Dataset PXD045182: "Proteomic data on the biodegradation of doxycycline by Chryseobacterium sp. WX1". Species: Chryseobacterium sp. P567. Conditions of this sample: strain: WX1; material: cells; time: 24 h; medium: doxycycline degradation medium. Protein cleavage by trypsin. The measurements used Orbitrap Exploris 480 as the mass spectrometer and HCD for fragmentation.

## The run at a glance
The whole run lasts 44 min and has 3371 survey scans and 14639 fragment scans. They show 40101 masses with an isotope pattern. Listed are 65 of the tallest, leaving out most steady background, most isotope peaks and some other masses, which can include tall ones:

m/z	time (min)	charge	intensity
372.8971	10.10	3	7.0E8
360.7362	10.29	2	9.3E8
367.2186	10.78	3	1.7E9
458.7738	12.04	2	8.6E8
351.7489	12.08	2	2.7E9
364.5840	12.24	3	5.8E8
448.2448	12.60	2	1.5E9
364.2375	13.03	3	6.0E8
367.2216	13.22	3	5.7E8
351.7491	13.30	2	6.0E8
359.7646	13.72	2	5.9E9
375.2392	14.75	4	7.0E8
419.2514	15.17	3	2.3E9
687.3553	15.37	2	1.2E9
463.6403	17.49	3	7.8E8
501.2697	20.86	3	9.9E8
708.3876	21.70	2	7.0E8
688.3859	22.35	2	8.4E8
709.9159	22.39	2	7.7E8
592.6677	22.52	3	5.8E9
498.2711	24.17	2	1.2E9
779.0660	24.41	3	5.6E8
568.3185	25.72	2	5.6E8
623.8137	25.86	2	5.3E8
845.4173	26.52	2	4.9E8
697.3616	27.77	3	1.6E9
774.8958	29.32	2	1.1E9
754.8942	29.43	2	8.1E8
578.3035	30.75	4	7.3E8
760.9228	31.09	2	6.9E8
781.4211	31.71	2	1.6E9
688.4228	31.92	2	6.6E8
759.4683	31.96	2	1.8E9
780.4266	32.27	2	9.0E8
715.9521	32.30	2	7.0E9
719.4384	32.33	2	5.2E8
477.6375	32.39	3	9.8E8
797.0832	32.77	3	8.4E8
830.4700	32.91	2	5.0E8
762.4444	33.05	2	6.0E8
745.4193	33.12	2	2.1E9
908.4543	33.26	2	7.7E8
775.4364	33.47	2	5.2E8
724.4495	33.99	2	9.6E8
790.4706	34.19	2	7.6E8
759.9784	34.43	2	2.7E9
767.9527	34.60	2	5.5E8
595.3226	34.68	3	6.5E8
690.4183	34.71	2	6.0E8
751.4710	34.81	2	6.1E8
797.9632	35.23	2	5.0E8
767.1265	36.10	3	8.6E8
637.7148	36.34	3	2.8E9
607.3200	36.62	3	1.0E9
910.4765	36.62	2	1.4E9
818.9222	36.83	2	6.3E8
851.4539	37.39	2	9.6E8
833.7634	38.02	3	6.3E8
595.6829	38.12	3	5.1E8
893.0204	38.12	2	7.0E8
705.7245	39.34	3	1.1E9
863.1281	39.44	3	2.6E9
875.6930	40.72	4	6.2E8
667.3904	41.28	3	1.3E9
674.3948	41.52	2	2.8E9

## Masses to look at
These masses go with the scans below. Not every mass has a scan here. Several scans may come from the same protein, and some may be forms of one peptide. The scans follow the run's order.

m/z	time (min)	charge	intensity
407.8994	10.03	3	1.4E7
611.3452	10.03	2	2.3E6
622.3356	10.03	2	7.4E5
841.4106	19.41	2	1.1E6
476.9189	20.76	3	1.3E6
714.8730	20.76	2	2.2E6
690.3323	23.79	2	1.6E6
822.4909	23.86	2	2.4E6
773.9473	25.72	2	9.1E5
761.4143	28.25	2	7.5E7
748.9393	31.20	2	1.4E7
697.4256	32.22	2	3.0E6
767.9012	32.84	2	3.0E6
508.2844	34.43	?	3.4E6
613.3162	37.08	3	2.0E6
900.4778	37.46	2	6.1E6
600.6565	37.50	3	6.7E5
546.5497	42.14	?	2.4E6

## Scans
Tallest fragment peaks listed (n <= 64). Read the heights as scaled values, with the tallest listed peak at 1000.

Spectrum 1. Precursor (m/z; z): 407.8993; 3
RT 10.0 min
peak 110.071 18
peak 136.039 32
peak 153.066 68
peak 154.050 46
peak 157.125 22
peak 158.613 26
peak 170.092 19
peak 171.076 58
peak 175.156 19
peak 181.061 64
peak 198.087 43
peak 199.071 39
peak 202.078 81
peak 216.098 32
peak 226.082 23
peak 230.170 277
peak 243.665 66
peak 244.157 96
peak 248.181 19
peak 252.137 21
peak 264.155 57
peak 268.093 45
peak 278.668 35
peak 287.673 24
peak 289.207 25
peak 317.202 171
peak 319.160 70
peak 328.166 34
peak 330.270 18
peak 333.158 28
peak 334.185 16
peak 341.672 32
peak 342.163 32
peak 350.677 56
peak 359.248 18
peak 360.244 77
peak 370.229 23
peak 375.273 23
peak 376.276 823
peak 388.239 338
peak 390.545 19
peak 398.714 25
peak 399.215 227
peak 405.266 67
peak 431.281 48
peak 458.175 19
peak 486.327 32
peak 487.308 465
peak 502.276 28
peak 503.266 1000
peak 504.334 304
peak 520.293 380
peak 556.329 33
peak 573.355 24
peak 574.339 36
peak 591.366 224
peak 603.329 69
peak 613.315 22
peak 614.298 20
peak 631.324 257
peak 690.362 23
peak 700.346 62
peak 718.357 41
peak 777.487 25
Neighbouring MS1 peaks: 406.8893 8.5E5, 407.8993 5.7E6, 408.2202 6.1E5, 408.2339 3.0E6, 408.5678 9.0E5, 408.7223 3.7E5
Fragment ions: 376.276 is y1 +K[+229.1629], 504.334 is y2 +Q, 591.366 is y3 +S, 317.202 is b1 +[+229.1629]-S, 388.239 is b2 +A, 503.266 is b3 +D, 631.324 is b4 +Q, 718.357 is b5 +S, 359.248 is y1-NH3, 486.327 is y2-H2O, 487.308 is y2-NH3, 244.157 is y2-NH3^2, 573.355 is y3-H2O, 574.339 is y3-NH3, 287.673 is y3-NH3^2, 370.229 is b2-H2O, 613.315 is b4-H2O, 614.298 is b4-NH3, 700.346 is b5-H2O, 289.207 is a1, 360.244 is a2, 603.329 is a4, 690.362 is a5, 198.087 is internal-QS-H2O, 216.098 is internal-QS, 230.170 is cleaved tag
Interpretation: [+229.1629]-SADQSQK[+229.1629] (95%)

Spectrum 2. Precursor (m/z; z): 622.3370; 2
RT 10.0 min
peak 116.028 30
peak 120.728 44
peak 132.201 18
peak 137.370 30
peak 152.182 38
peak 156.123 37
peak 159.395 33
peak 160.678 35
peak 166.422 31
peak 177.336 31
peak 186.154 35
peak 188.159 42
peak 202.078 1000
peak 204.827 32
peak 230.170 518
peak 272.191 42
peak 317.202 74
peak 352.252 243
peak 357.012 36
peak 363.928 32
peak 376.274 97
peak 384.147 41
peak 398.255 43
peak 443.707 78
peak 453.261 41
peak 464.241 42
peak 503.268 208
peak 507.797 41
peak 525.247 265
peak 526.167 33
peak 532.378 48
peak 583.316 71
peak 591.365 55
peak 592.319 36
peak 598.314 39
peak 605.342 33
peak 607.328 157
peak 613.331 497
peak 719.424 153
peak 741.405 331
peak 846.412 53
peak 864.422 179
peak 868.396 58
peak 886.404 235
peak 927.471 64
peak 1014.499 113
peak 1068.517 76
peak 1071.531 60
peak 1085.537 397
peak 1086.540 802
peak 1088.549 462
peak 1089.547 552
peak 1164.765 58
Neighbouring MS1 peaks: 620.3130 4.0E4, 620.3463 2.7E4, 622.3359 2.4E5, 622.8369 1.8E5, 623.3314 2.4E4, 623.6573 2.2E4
Fragment ions: 376.274 is y1 +K[+229.1629], 591.365 is y3 +SQ, 719.424 is y4 +Q, 927.471 is y6 +AD[+21.9819], 464.241 is y6^2, 317.202 is b1 +[+229.1629]-S, 525.247 is b3 +AD[+21.9819], 868.396 is b6 +QSQ, 613.331 is precursor-H2O^2, 230.170 is cleaved tag
Interpretation: [+229.1629]-SADQSQK[+229.1629] and a sodium ion in place of a proton (+21.982 Da), position not fixed by the fragments (35%); else something else (65%)

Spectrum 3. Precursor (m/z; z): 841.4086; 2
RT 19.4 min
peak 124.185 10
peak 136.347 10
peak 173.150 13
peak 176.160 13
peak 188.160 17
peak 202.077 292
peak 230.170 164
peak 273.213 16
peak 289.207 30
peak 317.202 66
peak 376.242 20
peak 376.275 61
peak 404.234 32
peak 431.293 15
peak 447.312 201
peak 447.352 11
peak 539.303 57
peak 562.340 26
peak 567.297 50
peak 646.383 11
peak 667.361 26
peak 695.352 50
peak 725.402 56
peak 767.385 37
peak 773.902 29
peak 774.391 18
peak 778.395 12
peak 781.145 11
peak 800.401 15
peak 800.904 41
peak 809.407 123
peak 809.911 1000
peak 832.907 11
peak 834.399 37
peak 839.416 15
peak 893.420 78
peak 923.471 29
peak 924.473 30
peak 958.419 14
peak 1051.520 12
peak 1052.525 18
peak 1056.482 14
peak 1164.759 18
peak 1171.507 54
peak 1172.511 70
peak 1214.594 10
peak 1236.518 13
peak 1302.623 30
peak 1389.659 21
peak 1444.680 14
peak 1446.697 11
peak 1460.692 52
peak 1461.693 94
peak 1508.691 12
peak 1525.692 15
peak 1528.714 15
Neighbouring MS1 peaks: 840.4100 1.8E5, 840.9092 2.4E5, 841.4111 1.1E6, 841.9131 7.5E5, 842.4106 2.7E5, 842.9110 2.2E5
Fragment ions: 376.275 is y1 +K[+229.1629], 447.312 is y2 +A, 562.340 is y3 +D, 725.402 is y4 +Y, 317.202 is b1 +[+229.1629]-S, 404.234 is b2 +S, 567.297 is b3 +Y, 695.352 is b4 +Q, 923.471 is y6-CH4SO, 1051.520 is y7-CH4SO, 1214.594 is y8-CH4SO, 778.395 is b5-CH4SO, 893.420 is b6-CH4SO, 1056.482 is b7-CH4SO, 1171.507 is b8-CH4SO, 289.207 is a1, 376.242 is a2, 539.303 is a3, 667.361 is a4, 809.407 is precursor-CH4SO^2, 230.170 is cleaved tag, 924.473 is y6-CH4SO M+1, 1172.511 is b8-CH4SO M+1
Interpretation: [+229.1629]-SSYQM[+15.9949]DYDAK[+229.1629] (99%)

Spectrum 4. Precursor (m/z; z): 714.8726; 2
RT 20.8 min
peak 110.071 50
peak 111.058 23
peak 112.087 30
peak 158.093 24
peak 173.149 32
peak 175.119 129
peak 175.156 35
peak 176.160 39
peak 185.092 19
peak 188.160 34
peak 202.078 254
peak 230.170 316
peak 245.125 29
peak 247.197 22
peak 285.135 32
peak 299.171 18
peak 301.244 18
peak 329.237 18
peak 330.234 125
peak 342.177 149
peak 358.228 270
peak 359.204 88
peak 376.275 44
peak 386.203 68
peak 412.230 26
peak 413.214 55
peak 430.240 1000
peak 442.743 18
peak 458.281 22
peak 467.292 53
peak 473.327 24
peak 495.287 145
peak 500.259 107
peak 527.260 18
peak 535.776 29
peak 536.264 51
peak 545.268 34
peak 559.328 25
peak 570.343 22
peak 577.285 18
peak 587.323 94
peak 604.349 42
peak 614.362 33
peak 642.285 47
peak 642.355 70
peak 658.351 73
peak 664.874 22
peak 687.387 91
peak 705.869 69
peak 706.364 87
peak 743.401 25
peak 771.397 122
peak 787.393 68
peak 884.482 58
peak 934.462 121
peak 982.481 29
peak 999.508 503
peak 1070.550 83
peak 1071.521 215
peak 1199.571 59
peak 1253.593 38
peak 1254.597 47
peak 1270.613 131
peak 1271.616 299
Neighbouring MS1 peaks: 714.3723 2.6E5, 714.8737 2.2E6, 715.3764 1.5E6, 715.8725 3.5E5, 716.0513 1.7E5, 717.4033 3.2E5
Fragment ions: 175.119 is y1 +R, 359.204 is y3 +PS, 430.240 is y4 +A, 545.268 is y5 +D, 658.351 is y6 +L, 787.393 is y7 +E, 934.462 is y8 +F, 1071.521 is y9 +H, 536.264 is y9^2, 358.228 is b1 +[+229.1629]-Q, 495.287 is b2 +H, 642.355 is b3 +F, 771.397 is b4 +E, 884.482 is b5 +L, 442.743 is b5^2, 999.508 is b6 +D, 500.259 is b6^2, 1070.550 is b7 +A, 535.776 is b7^2, 158.093 is y1-NH3, 245.125 is y2-NH3, 342.177 is y3-NH3, 412.230 is y4-H2O, 413.214 is y4-NH3, 527.260 is y5-H2O, 982.481 is b6-NH3, 330.234 is a1, 467.292 is a2, 614.362 is a3, 743.401 is a4, 705.869 is precursor-H2O^2, 706.364 is precursor-NH3^2, 185.092 is internal-PS, 285.135 is internal-HF, 110.071 is imm. H, 112.087 is imm. R-NH3, 230.170 is cleaved tag
Interpretation: [+229.1629]-QHFELDAPSR (99%)

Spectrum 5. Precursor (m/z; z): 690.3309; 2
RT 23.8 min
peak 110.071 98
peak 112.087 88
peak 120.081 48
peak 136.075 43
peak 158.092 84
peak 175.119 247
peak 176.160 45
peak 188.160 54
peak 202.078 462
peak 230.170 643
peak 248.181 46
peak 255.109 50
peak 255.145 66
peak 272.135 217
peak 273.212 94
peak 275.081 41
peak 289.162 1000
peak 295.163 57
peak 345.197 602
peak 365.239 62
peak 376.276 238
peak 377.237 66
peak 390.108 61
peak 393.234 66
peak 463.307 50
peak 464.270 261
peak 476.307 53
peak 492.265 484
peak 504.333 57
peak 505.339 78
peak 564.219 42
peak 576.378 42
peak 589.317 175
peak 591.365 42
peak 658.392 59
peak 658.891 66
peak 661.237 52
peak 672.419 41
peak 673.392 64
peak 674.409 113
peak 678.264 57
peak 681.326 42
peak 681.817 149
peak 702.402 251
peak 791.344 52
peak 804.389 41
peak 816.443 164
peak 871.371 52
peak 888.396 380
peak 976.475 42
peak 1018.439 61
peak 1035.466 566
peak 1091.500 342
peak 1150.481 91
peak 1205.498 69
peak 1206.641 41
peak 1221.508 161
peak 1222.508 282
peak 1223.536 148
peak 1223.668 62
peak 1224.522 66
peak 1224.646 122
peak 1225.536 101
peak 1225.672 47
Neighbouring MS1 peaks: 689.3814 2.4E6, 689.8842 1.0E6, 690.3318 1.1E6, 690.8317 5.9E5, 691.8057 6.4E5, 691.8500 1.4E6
Fragment ions: 175.119 is y1 +R, 289.162 is y2 +N, 564.219 is y4 +C[+57.0215]D, 678.264 is y5 +N, 791.344 is y6 +I, 888.396 is y7 +P, 1035.466 is y8 +F, 345.197 is b1 +[+229.1629]-D, 492.265 is b2 +F, 589.317 is b3 +P, 702.402 is b4 +I, 816.443 is b5 +N, 976.475 is b6 +C[+57.0215], 1091.500 is b7 +D, 158.092 is y1-NH3, 272.135 is y2-NH3, 661.237 is y5-NH3, 871.371 is y7-NH3, 1018.439 is y8-NH3, 464.270 is a2, 674.409 is a4, 681.326 is precursor-H2O^2, 681.817 is precursor-NH3^2, 275.081 is internal-NC[+57.0215], 390.108 is internal-NC[+57.0215]D, 112.087 is imm. R-NH3, 120.081 is imm. F, 230.170 is cleaved tag
Interpretation: [+229.1629]-DFPINC[+57.0215]DNR (99%)

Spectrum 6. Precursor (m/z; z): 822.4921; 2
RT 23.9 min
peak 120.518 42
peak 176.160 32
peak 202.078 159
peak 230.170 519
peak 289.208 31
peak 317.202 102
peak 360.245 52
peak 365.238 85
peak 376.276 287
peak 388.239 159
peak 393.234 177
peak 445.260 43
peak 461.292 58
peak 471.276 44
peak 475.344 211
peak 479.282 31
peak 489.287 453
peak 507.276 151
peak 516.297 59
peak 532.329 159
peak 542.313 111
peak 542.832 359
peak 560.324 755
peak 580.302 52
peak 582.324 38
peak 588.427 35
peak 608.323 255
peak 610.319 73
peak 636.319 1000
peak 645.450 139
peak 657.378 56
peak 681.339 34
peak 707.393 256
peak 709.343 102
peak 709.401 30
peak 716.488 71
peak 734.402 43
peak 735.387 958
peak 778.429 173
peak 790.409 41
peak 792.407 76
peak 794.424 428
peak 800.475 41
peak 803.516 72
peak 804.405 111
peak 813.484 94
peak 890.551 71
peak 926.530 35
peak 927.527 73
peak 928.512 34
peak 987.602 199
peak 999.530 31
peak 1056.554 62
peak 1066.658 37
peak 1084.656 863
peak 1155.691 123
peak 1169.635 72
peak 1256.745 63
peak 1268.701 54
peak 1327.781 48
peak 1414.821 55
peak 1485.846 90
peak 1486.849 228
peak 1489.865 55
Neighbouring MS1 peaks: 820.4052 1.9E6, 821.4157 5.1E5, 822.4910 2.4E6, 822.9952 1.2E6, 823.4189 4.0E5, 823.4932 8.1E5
Fragment ions: 376.276 is y1 +K[+229.1629], 475.344 is y2 +V, 588.427 is y3 +I, 645.450 is y4 +G, 716.488 is y5 +A, 803.516 is y6 +S, 890.551 is y7 +S, 987.602 is y8 +P, 1084.656 is y9 +P, 542.832 is y9^2, 1155.691 is y10 +A, 1256.745 is y11 +T, 1327.781 is y12 +A, 317.202 is b1 +[+229.1629]-S, 388.239 is b2 +A, 489.287 is b3 +T, 560.324 is b4 +A, 657.378 is b5 +P, 999.530 is b9, 1056.554 is b10 +G, 1169.635 is b11 +I, 1268.701 is b12 +V, 471.276 is b3-H2O, 542.313 is b4-H2O, 289.208 is a1, 360.245 is a2, 461.292 is a3, 532.329 is a4, 813.484 is precursor-H2O^2, 230.170 is cleaved tag
Interpretation: [+229.1629]-SATAPPSSAGIVK[+229.1629] (99%)

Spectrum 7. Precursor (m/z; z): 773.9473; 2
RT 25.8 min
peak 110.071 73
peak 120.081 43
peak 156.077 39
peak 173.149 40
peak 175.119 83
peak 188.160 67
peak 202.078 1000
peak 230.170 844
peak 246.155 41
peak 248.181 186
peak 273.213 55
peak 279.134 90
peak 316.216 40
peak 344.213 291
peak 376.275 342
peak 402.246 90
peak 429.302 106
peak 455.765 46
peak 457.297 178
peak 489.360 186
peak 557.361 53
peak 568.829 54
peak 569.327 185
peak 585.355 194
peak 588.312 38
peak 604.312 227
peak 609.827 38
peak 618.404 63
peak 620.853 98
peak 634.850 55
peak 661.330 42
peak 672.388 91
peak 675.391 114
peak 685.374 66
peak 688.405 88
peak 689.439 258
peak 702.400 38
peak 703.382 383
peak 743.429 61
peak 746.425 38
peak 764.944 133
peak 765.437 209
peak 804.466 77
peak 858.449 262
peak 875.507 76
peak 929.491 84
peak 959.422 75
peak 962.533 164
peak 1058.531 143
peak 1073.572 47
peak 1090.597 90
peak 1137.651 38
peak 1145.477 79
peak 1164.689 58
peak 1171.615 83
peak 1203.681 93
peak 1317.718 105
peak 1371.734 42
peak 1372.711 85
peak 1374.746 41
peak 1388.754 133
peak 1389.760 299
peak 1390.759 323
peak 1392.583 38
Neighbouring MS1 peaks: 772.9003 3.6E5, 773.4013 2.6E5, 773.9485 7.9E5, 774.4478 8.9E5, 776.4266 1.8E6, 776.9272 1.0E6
Fragment ions: 376.275 is y1 +K[+229.1629], 489.360 is y2 +L, 618.404 is y3 +E, 689.439 is y4 +A, 804.466 is y5 +D, 875.507 is y6 +A, 962.533 is y7 +S, 1090.597 is y8 +Q, 1203.681 is y9 +L, 344.213 is b1 +[+229.1629]-N, 457.297 is b2 +L, 585.355 is b3 +Q, 672.388 is b4 +S, 743.429 is b5 +A, 858.449 is b6 +D, 929.491 is b7 +A, 1058.531 is b8 +E, 1171.615 is b9 +L, 1073.572 is y8-NH3, 316.216 is a1, 429.302 is a2, 557.361 is a3, 764.944 is precursor-H2O^2, 765.437 is precursor-NH3^2, 230.170 is cleaved tag
Interpretation: [+229.1629]-NLQSADAELK[+229.1629] (99%)

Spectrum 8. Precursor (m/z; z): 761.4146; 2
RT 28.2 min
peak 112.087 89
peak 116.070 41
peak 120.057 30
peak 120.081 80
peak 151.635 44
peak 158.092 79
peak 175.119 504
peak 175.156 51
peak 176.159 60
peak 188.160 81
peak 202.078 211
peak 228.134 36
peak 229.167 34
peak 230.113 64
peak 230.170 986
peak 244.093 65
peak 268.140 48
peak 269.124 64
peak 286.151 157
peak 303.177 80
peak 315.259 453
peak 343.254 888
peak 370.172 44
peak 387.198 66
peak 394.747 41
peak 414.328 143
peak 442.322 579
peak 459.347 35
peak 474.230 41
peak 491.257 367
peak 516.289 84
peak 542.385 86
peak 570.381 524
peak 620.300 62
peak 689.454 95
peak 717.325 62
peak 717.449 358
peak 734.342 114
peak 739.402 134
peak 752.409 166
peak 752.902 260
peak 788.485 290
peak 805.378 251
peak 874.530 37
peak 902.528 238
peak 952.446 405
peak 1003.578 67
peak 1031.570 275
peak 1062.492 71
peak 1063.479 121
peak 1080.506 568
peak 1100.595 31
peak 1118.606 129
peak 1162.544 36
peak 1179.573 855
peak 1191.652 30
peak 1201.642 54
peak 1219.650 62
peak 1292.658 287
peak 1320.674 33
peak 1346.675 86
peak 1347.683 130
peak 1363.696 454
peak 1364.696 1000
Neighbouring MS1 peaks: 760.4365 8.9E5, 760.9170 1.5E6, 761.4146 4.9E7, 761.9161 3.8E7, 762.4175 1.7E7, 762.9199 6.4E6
Fragment ions: 175.119 is y1 +R, 303.177 is y2 +Q, 491.257 is y4 +ST, 620.300 is y5 +E, 734.342 is y6 +N, 805.378 is y7 +A, 952.446 is y8 +F, 1080.506 is y9 +Q, 1179.573 is y10 +V, 343.254 is b1 +[+229.1629]-L, 442.322 is b2 +V, 570.381 is b3 +Q, 717.449 is b4 +F, 788.485 is b5 +A, 902.528 is b6 +N, 1031.570 is b7 +E, 1118.606 is b8 +S, 1219.650 is b9 +T, 158.092 is y1-NH3, 286.151 is y2-NH3, 387.198 is y3-NH3, 474.230 is y4-NH3, 1062.492 is y9-H2O, 1063.479 is y9-NH3, 1162.544 is y10-NH3, 1100.595 is b8-H2O, 1201.642 is b9-H2O, 315.259 is a1, 414.328 is a2, 542.385 is a3, 689.454 is a4, 874.530 is a6, 1003.578 is a7, 1191.652 is a9, 752.409 is precursor-H2O^2, 752.902 is precursor-NH3^2, 228.134 is internal-VQ, 230.113 is internal-TQ, 244.093 is internal-NE, 112.087 is imm. R-NH3, 120.081 is imm. F, 230.170 is cleaved tag
Interpretation: [+229.1629]-LVQFANESTQR (99%)

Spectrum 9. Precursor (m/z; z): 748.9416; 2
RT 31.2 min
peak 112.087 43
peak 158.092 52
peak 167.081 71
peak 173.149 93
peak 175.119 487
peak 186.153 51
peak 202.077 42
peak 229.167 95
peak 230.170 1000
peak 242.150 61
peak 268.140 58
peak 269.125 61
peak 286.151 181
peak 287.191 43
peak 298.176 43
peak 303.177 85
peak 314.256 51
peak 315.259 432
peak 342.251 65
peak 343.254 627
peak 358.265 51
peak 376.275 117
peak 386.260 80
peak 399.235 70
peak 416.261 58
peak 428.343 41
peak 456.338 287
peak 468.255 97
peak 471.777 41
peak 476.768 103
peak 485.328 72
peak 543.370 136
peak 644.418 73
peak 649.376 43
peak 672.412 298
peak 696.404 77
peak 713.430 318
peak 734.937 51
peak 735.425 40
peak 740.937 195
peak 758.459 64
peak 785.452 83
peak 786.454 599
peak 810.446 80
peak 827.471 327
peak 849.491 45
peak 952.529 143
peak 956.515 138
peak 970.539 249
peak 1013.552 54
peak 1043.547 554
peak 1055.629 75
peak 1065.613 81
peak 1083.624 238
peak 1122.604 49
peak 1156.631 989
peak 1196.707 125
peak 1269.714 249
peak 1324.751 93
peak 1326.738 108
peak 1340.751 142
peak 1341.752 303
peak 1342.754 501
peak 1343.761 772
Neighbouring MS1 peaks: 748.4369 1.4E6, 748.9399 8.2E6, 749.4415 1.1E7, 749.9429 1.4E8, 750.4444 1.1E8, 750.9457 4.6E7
Fragment ions: 376.275 is y1 +K[+229.1629], 649.376 is y4 +TGD, 849.491 is y6 +SL, 287.191 is b1 +[+229.1629]-G, 386.260 is b2 +V, 485.328 is b3 +V, 735.425 is b5 +YS, 358.265 is a2, 230.170 is cleaved tag
Interpretation: [+229.1629]-GVVYSLTGDK[+229.1629] (70%); else something else (30%)

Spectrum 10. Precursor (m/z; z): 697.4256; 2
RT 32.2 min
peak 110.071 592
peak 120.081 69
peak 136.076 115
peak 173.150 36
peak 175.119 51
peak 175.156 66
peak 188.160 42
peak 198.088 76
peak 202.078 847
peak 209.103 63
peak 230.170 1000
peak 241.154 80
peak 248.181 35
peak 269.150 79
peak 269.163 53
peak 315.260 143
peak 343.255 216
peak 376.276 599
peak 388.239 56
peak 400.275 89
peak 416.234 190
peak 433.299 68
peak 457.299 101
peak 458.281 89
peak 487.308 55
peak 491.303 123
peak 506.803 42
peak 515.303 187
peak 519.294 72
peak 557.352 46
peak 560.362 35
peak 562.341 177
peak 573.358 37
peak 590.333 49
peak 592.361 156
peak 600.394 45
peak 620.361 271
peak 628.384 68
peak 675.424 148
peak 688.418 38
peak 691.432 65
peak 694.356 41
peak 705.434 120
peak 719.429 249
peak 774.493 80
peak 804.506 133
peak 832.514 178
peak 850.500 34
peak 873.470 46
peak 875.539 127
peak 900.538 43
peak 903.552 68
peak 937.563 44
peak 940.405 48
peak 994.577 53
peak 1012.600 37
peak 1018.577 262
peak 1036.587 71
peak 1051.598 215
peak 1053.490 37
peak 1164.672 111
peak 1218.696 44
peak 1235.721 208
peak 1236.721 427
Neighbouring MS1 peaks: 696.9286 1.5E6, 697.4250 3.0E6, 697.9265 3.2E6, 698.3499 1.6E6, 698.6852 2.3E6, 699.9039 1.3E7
Fragment ions: 376.276 is y1 +K[+229.1629], 491.303 is y2 +D, 562.341 is y3 +A, 675.424 is y4 +I, 774.493 is y5 +V, 937.563 is y6 +Y, 994.577 is y7 +G, 1051.598 is y8 +G, 343.255 is b1 +[+229.1629]-L, 400.275 is b2 +G, 457.299 is b3 +G, 620.361 is b4 +Y, 719.429 is b5 +V, 832.514 is b6 +I, 903.552 is b7 +A, 1018.577 is b8 +D, 315.260 is a1, 691.432 is a5, 688.418 is precursor-H2O^2, 136.076 is imm. Y, 230.170 is cleaved tag
Interpretation: [+229.1629]-LGGYVIADK[+229.1629] (99%)

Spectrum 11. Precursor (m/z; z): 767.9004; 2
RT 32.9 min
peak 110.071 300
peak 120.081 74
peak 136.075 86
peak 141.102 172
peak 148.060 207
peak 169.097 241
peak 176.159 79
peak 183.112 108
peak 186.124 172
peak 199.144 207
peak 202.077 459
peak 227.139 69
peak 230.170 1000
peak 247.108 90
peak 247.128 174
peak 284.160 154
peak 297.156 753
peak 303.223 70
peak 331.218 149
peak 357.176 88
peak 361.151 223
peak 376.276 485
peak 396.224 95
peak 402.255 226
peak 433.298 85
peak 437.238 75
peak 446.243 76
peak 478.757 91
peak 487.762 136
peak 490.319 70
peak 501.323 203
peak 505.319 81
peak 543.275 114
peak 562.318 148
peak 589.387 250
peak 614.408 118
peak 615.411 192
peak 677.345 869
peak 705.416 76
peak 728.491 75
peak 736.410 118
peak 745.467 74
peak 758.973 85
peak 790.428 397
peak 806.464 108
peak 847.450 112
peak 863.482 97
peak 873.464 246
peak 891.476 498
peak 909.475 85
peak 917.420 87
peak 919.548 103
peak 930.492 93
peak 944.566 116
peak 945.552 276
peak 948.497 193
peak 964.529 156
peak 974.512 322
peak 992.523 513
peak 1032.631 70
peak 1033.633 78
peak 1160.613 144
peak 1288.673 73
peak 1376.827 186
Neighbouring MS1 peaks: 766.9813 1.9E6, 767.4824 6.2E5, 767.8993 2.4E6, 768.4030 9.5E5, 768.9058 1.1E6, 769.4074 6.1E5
Fragment ions: 148.060 is y1 +E, 247.128 is y2 +V, 543.275 is y5 +PAQ, 562.318 is b3 +[+229.1629]-GFQ, 677.345 is b4 +D, 790.428 is b5 +L, 891.476 is b6 +T, 992.523 is b7 +T, 1160.613 is b9 +PA, 1288.673 is b10 +Q, 357.176 is y3-H2O, 873.464 is b6-H2O, 974.512 is b7-H2O, 863.482 is a6, 964.529 is a7, 297.156 is internal-PAQ, 396.224 is internal-PAQV, 120.081 is imm. F, 230.170 is cleaved tag
Interpretation: [+229.1629]-GFQDLTTPAQVE (99%)

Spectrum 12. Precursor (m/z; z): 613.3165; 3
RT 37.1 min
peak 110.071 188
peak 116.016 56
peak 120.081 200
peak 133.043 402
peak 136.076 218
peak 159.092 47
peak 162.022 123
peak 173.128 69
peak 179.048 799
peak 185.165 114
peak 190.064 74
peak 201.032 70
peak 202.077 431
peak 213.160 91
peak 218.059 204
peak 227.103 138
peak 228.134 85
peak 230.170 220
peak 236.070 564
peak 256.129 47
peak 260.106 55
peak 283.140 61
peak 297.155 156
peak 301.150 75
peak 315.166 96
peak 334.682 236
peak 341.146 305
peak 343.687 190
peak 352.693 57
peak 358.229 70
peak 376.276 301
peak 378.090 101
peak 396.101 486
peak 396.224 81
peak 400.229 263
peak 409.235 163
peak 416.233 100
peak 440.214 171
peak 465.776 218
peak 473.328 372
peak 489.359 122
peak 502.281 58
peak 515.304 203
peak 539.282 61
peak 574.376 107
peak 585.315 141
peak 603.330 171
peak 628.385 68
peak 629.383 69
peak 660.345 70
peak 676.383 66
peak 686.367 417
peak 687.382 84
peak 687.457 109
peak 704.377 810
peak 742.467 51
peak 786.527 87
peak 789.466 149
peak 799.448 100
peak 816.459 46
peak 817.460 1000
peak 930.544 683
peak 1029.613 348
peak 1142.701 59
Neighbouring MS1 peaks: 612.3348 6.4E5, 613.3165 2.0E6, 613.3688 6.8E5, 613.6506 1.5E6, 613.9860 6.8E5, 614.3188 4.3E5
Fragment ions: 179.048 is y1 +C[+57.0215], 236.070 is y2 +G, 396.101 is y3 +C[+57.0215], 358.229 is b1 +[+229.1629]-Q, 502.281 is b3 +SG, 603.330 is b4 +T, 704.377 is b5 +T, 817.460 is b6 +L, 930.544 is b7 +L, 1029.613 is b8 +V, 1142.701 is b9 +I, 218.059 is y2-H2O, 378.090 is y3-H2O, 585.315 is b4-H2O, 686.367 is b5-H2O, 799.448 is b6-H2O, 676.383 is a5, 789.466 is a6, 185.165 is internal-LV-CO, 213.160 is internal-LV, 228.134 is internal-IN, 260.106 is internal-VC[+57.0215], 283.140 is internal-NSV-H2O, 297.155 is internal-INS-H2O, 301.150 is internal-NSV, 315.166 is internal-INS, 133.043 is imm. C(cam), 230.170 is cleaved tag
Interpretation: [+229.1629]-QSGTTLLVINSVC[+57.0215]GC[+57.0215] (99%)

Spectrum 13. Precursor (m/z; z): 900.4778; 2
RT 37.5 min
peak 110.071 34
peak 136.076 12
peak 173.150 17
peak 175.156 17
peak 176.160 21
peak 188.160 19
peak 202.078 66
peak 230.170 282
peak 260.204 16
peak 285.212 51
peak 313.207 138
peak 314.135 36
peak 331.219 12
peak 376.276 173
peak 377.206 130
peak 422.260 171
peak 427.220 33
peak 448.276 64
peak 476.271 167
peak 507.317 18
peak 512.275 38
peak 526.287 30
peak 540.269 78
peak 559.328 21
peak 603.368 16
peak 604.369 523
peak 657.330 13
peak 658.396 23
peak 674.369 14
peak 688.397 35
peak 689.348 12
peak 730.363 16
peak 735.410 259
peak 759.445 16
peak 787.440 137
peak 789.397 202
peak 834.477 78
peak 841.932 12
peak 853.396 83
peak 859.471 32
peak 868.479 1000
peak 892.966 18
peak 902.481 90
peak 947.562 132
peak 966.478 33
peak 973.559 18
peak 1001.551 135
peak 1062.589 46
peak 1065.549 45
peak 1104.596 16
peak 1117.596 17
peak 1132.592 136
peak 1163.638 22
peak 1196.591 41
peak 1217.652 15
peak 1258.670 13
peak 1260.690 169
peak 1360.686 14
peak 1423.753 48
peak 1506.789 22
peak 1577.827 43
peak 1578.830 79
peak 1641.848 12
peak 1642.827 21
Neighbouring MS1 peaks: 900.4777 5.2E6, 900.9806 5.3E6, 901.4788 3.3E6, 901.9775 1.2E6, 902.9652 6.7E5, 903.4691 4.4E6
Fragment ions: 376.276 is y1 +K[+229.1629], 507.317 is y2 +M, 604.369 is y3 +P, 735.410 is y4 +M, 834.477 is y5 +V, 947.562 is y6 +L, 1062.589 is y7 +D, 1163.638 is y8 +T, 1260.690 is y9 +P, 1423.753 is y10 +Y, 377.206 is b1 +[+229.1629]-M[+15.9949], 540.269 is b2 +Y, 853.396 is b5 +PTD, 966.478 is b6 +L, 1065.549 is b7 +V, 1196.591 is b8 +M, 476.271 is b2-CH4SO, 674.369 is b4-CH4SO, 789.397 is b5-CH4SO, 902.481 is b6-CH4SO, 1001.551 is b7-CH4SO, 1132.592 is b8-CH4SO, 1360.686 is b10-CH4SO, 512.275 is a2, 868.479 is precursor-CH4SO^2, 314.135 is internal-PTD, 427.220 is internal-PTDL, 526.287 is internal-PTDLV, 657.330 is internal-PTDLVM, 136.076 is imm. Y, 230.170 is cleaved tag
Interpretation: [+229.1629]-M[+15.9949]YPTDLVMPMK[+229.1629] (99%)

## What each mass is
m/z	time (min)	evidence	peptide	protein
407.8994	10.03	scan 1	[+229.1629]-SADQSQK[+229.1629]	Tetratricopeptide repeat protein (A0A411DH07)
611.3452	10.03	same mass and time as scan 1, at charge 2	[+229.1629]-SADQSQK[+229.1629]	Tetratricopeptide repeat protein (A0A411DH07)
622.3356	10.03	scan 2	[+229.1629]-SADQSQK[+229.1629] with a sodium ion in place of a proton (+21.982 Da) (unlocalised) (only a guess)	Tetratricopeptide repeat protein (A0A411DH07), if the peptide is right
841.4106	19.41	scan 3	[+229.1629]-SSYQM[+15.9949]DYDAK[+229.1629]	Tetratricopeptide repeat protein (A0A411DH07)
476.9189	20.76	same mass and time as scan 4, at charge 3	[+229.1629]-QHFELDAPSR	Uncharacterized protein (A0A411DKT2)
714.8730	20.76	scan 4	[+229.1629]-QHFELDAPSR	Uncharacterized protein (A0A411DKT2)
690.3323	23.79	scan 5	[+229.1629]-DFPINC[+57.0215]DNR	Uncharacterized protein (A0A411DKT2)
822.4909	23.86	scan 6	[+229.1629]-SATAPPSSAGIVK[+229.1629]	Aminotransferase class I/II-fold pyridoxal phosphate-dependent enzyme (A0A411DT26)
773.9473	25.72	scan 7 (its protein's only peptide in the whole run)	[+229.1629]-NLQSADAELK[+229.1629]	Efflux RND transporter periplasmic adaptor subunit (A0A411DNW3) (rests on one peptide)
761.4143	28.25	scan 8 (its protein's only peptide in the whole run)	[+229.1629]-LVQFANESTQR	PspC domain-containing protein (A0AAD0YTD3) (rests on one peptide)
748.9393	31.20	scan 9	[+229.1629]-GVVYSLTGDK[+229.1629] (uncertain)	BrxA/BrxB family bacilliredoxin (A0A1Z3W628), if the peptide is right
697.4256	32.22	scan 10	[+229.1629]-LGGYVIADK[+229.1629]	Aminotransferase class I/II-fold pyridoxal phosphate-dependent enzyme (A0A411DT26)
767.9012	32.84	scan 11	[+229.1629]-GFQDLTTPAQVE	BrxA/BrxB family bacilliredoxin (A0A1Z3W628)
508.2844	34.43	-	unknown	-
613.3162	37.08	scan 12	[+229.1629]-QSGTTLLVINSVC[+57.0215]GC[+57.0215]	BrxA/BrxB family bacilliredoxin (A0A1Z3W628)
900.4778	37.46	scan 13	[+229.1629]-M[+15.9949]YPTDLVMPMK[+229.1629]	BrxA/BrxB family bacilliredoxin (A0A1Z3W628)
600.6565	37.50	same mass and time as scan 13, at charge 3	[+229.1629]-M[+15.9949]YPTDLVMPMK[+229.1629]	BrxA/BrxB family bacilliredoxin (A0A1Z3W628)
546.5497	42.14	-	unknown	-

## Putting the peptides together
- Scans 1 and 3: 2 peptides of Tetratricopeptide repeat protein (EU348_00025, A0A411DH07, Chryseobacterium indologenes). These scans cover residues 171-177 and 344-353 of its 987 residues. Scan 2 may belong here too.
- Scans 4 and 5: 2 peptides of Uncharacterized protein (EU348_07125, A0A411DKT2, Chryseobacterium indologenes). These scans cover residues 102-111 and 328-336 of its 337 residues.
- Scans 6 and 10: 2 peptides of Aminotransferase class I/II-fold pyridoxal phosphate-dependent enzyme (EU348_21135, A0A411DT26, Chryseobacterium indologenes). These scans cover residues 270-278 and 294-306 of its 418 residues.
- Scans 11, 12 and 13: 3 peptides of BrxA/BrxB family bacilliredoxin (EG352_14525, A0A1Z3W628, Chryseobacterium indologenes). These scans cover residues 1-11, 18-29 and 34-48 of its 136 residues. Scan 9 may belong here too.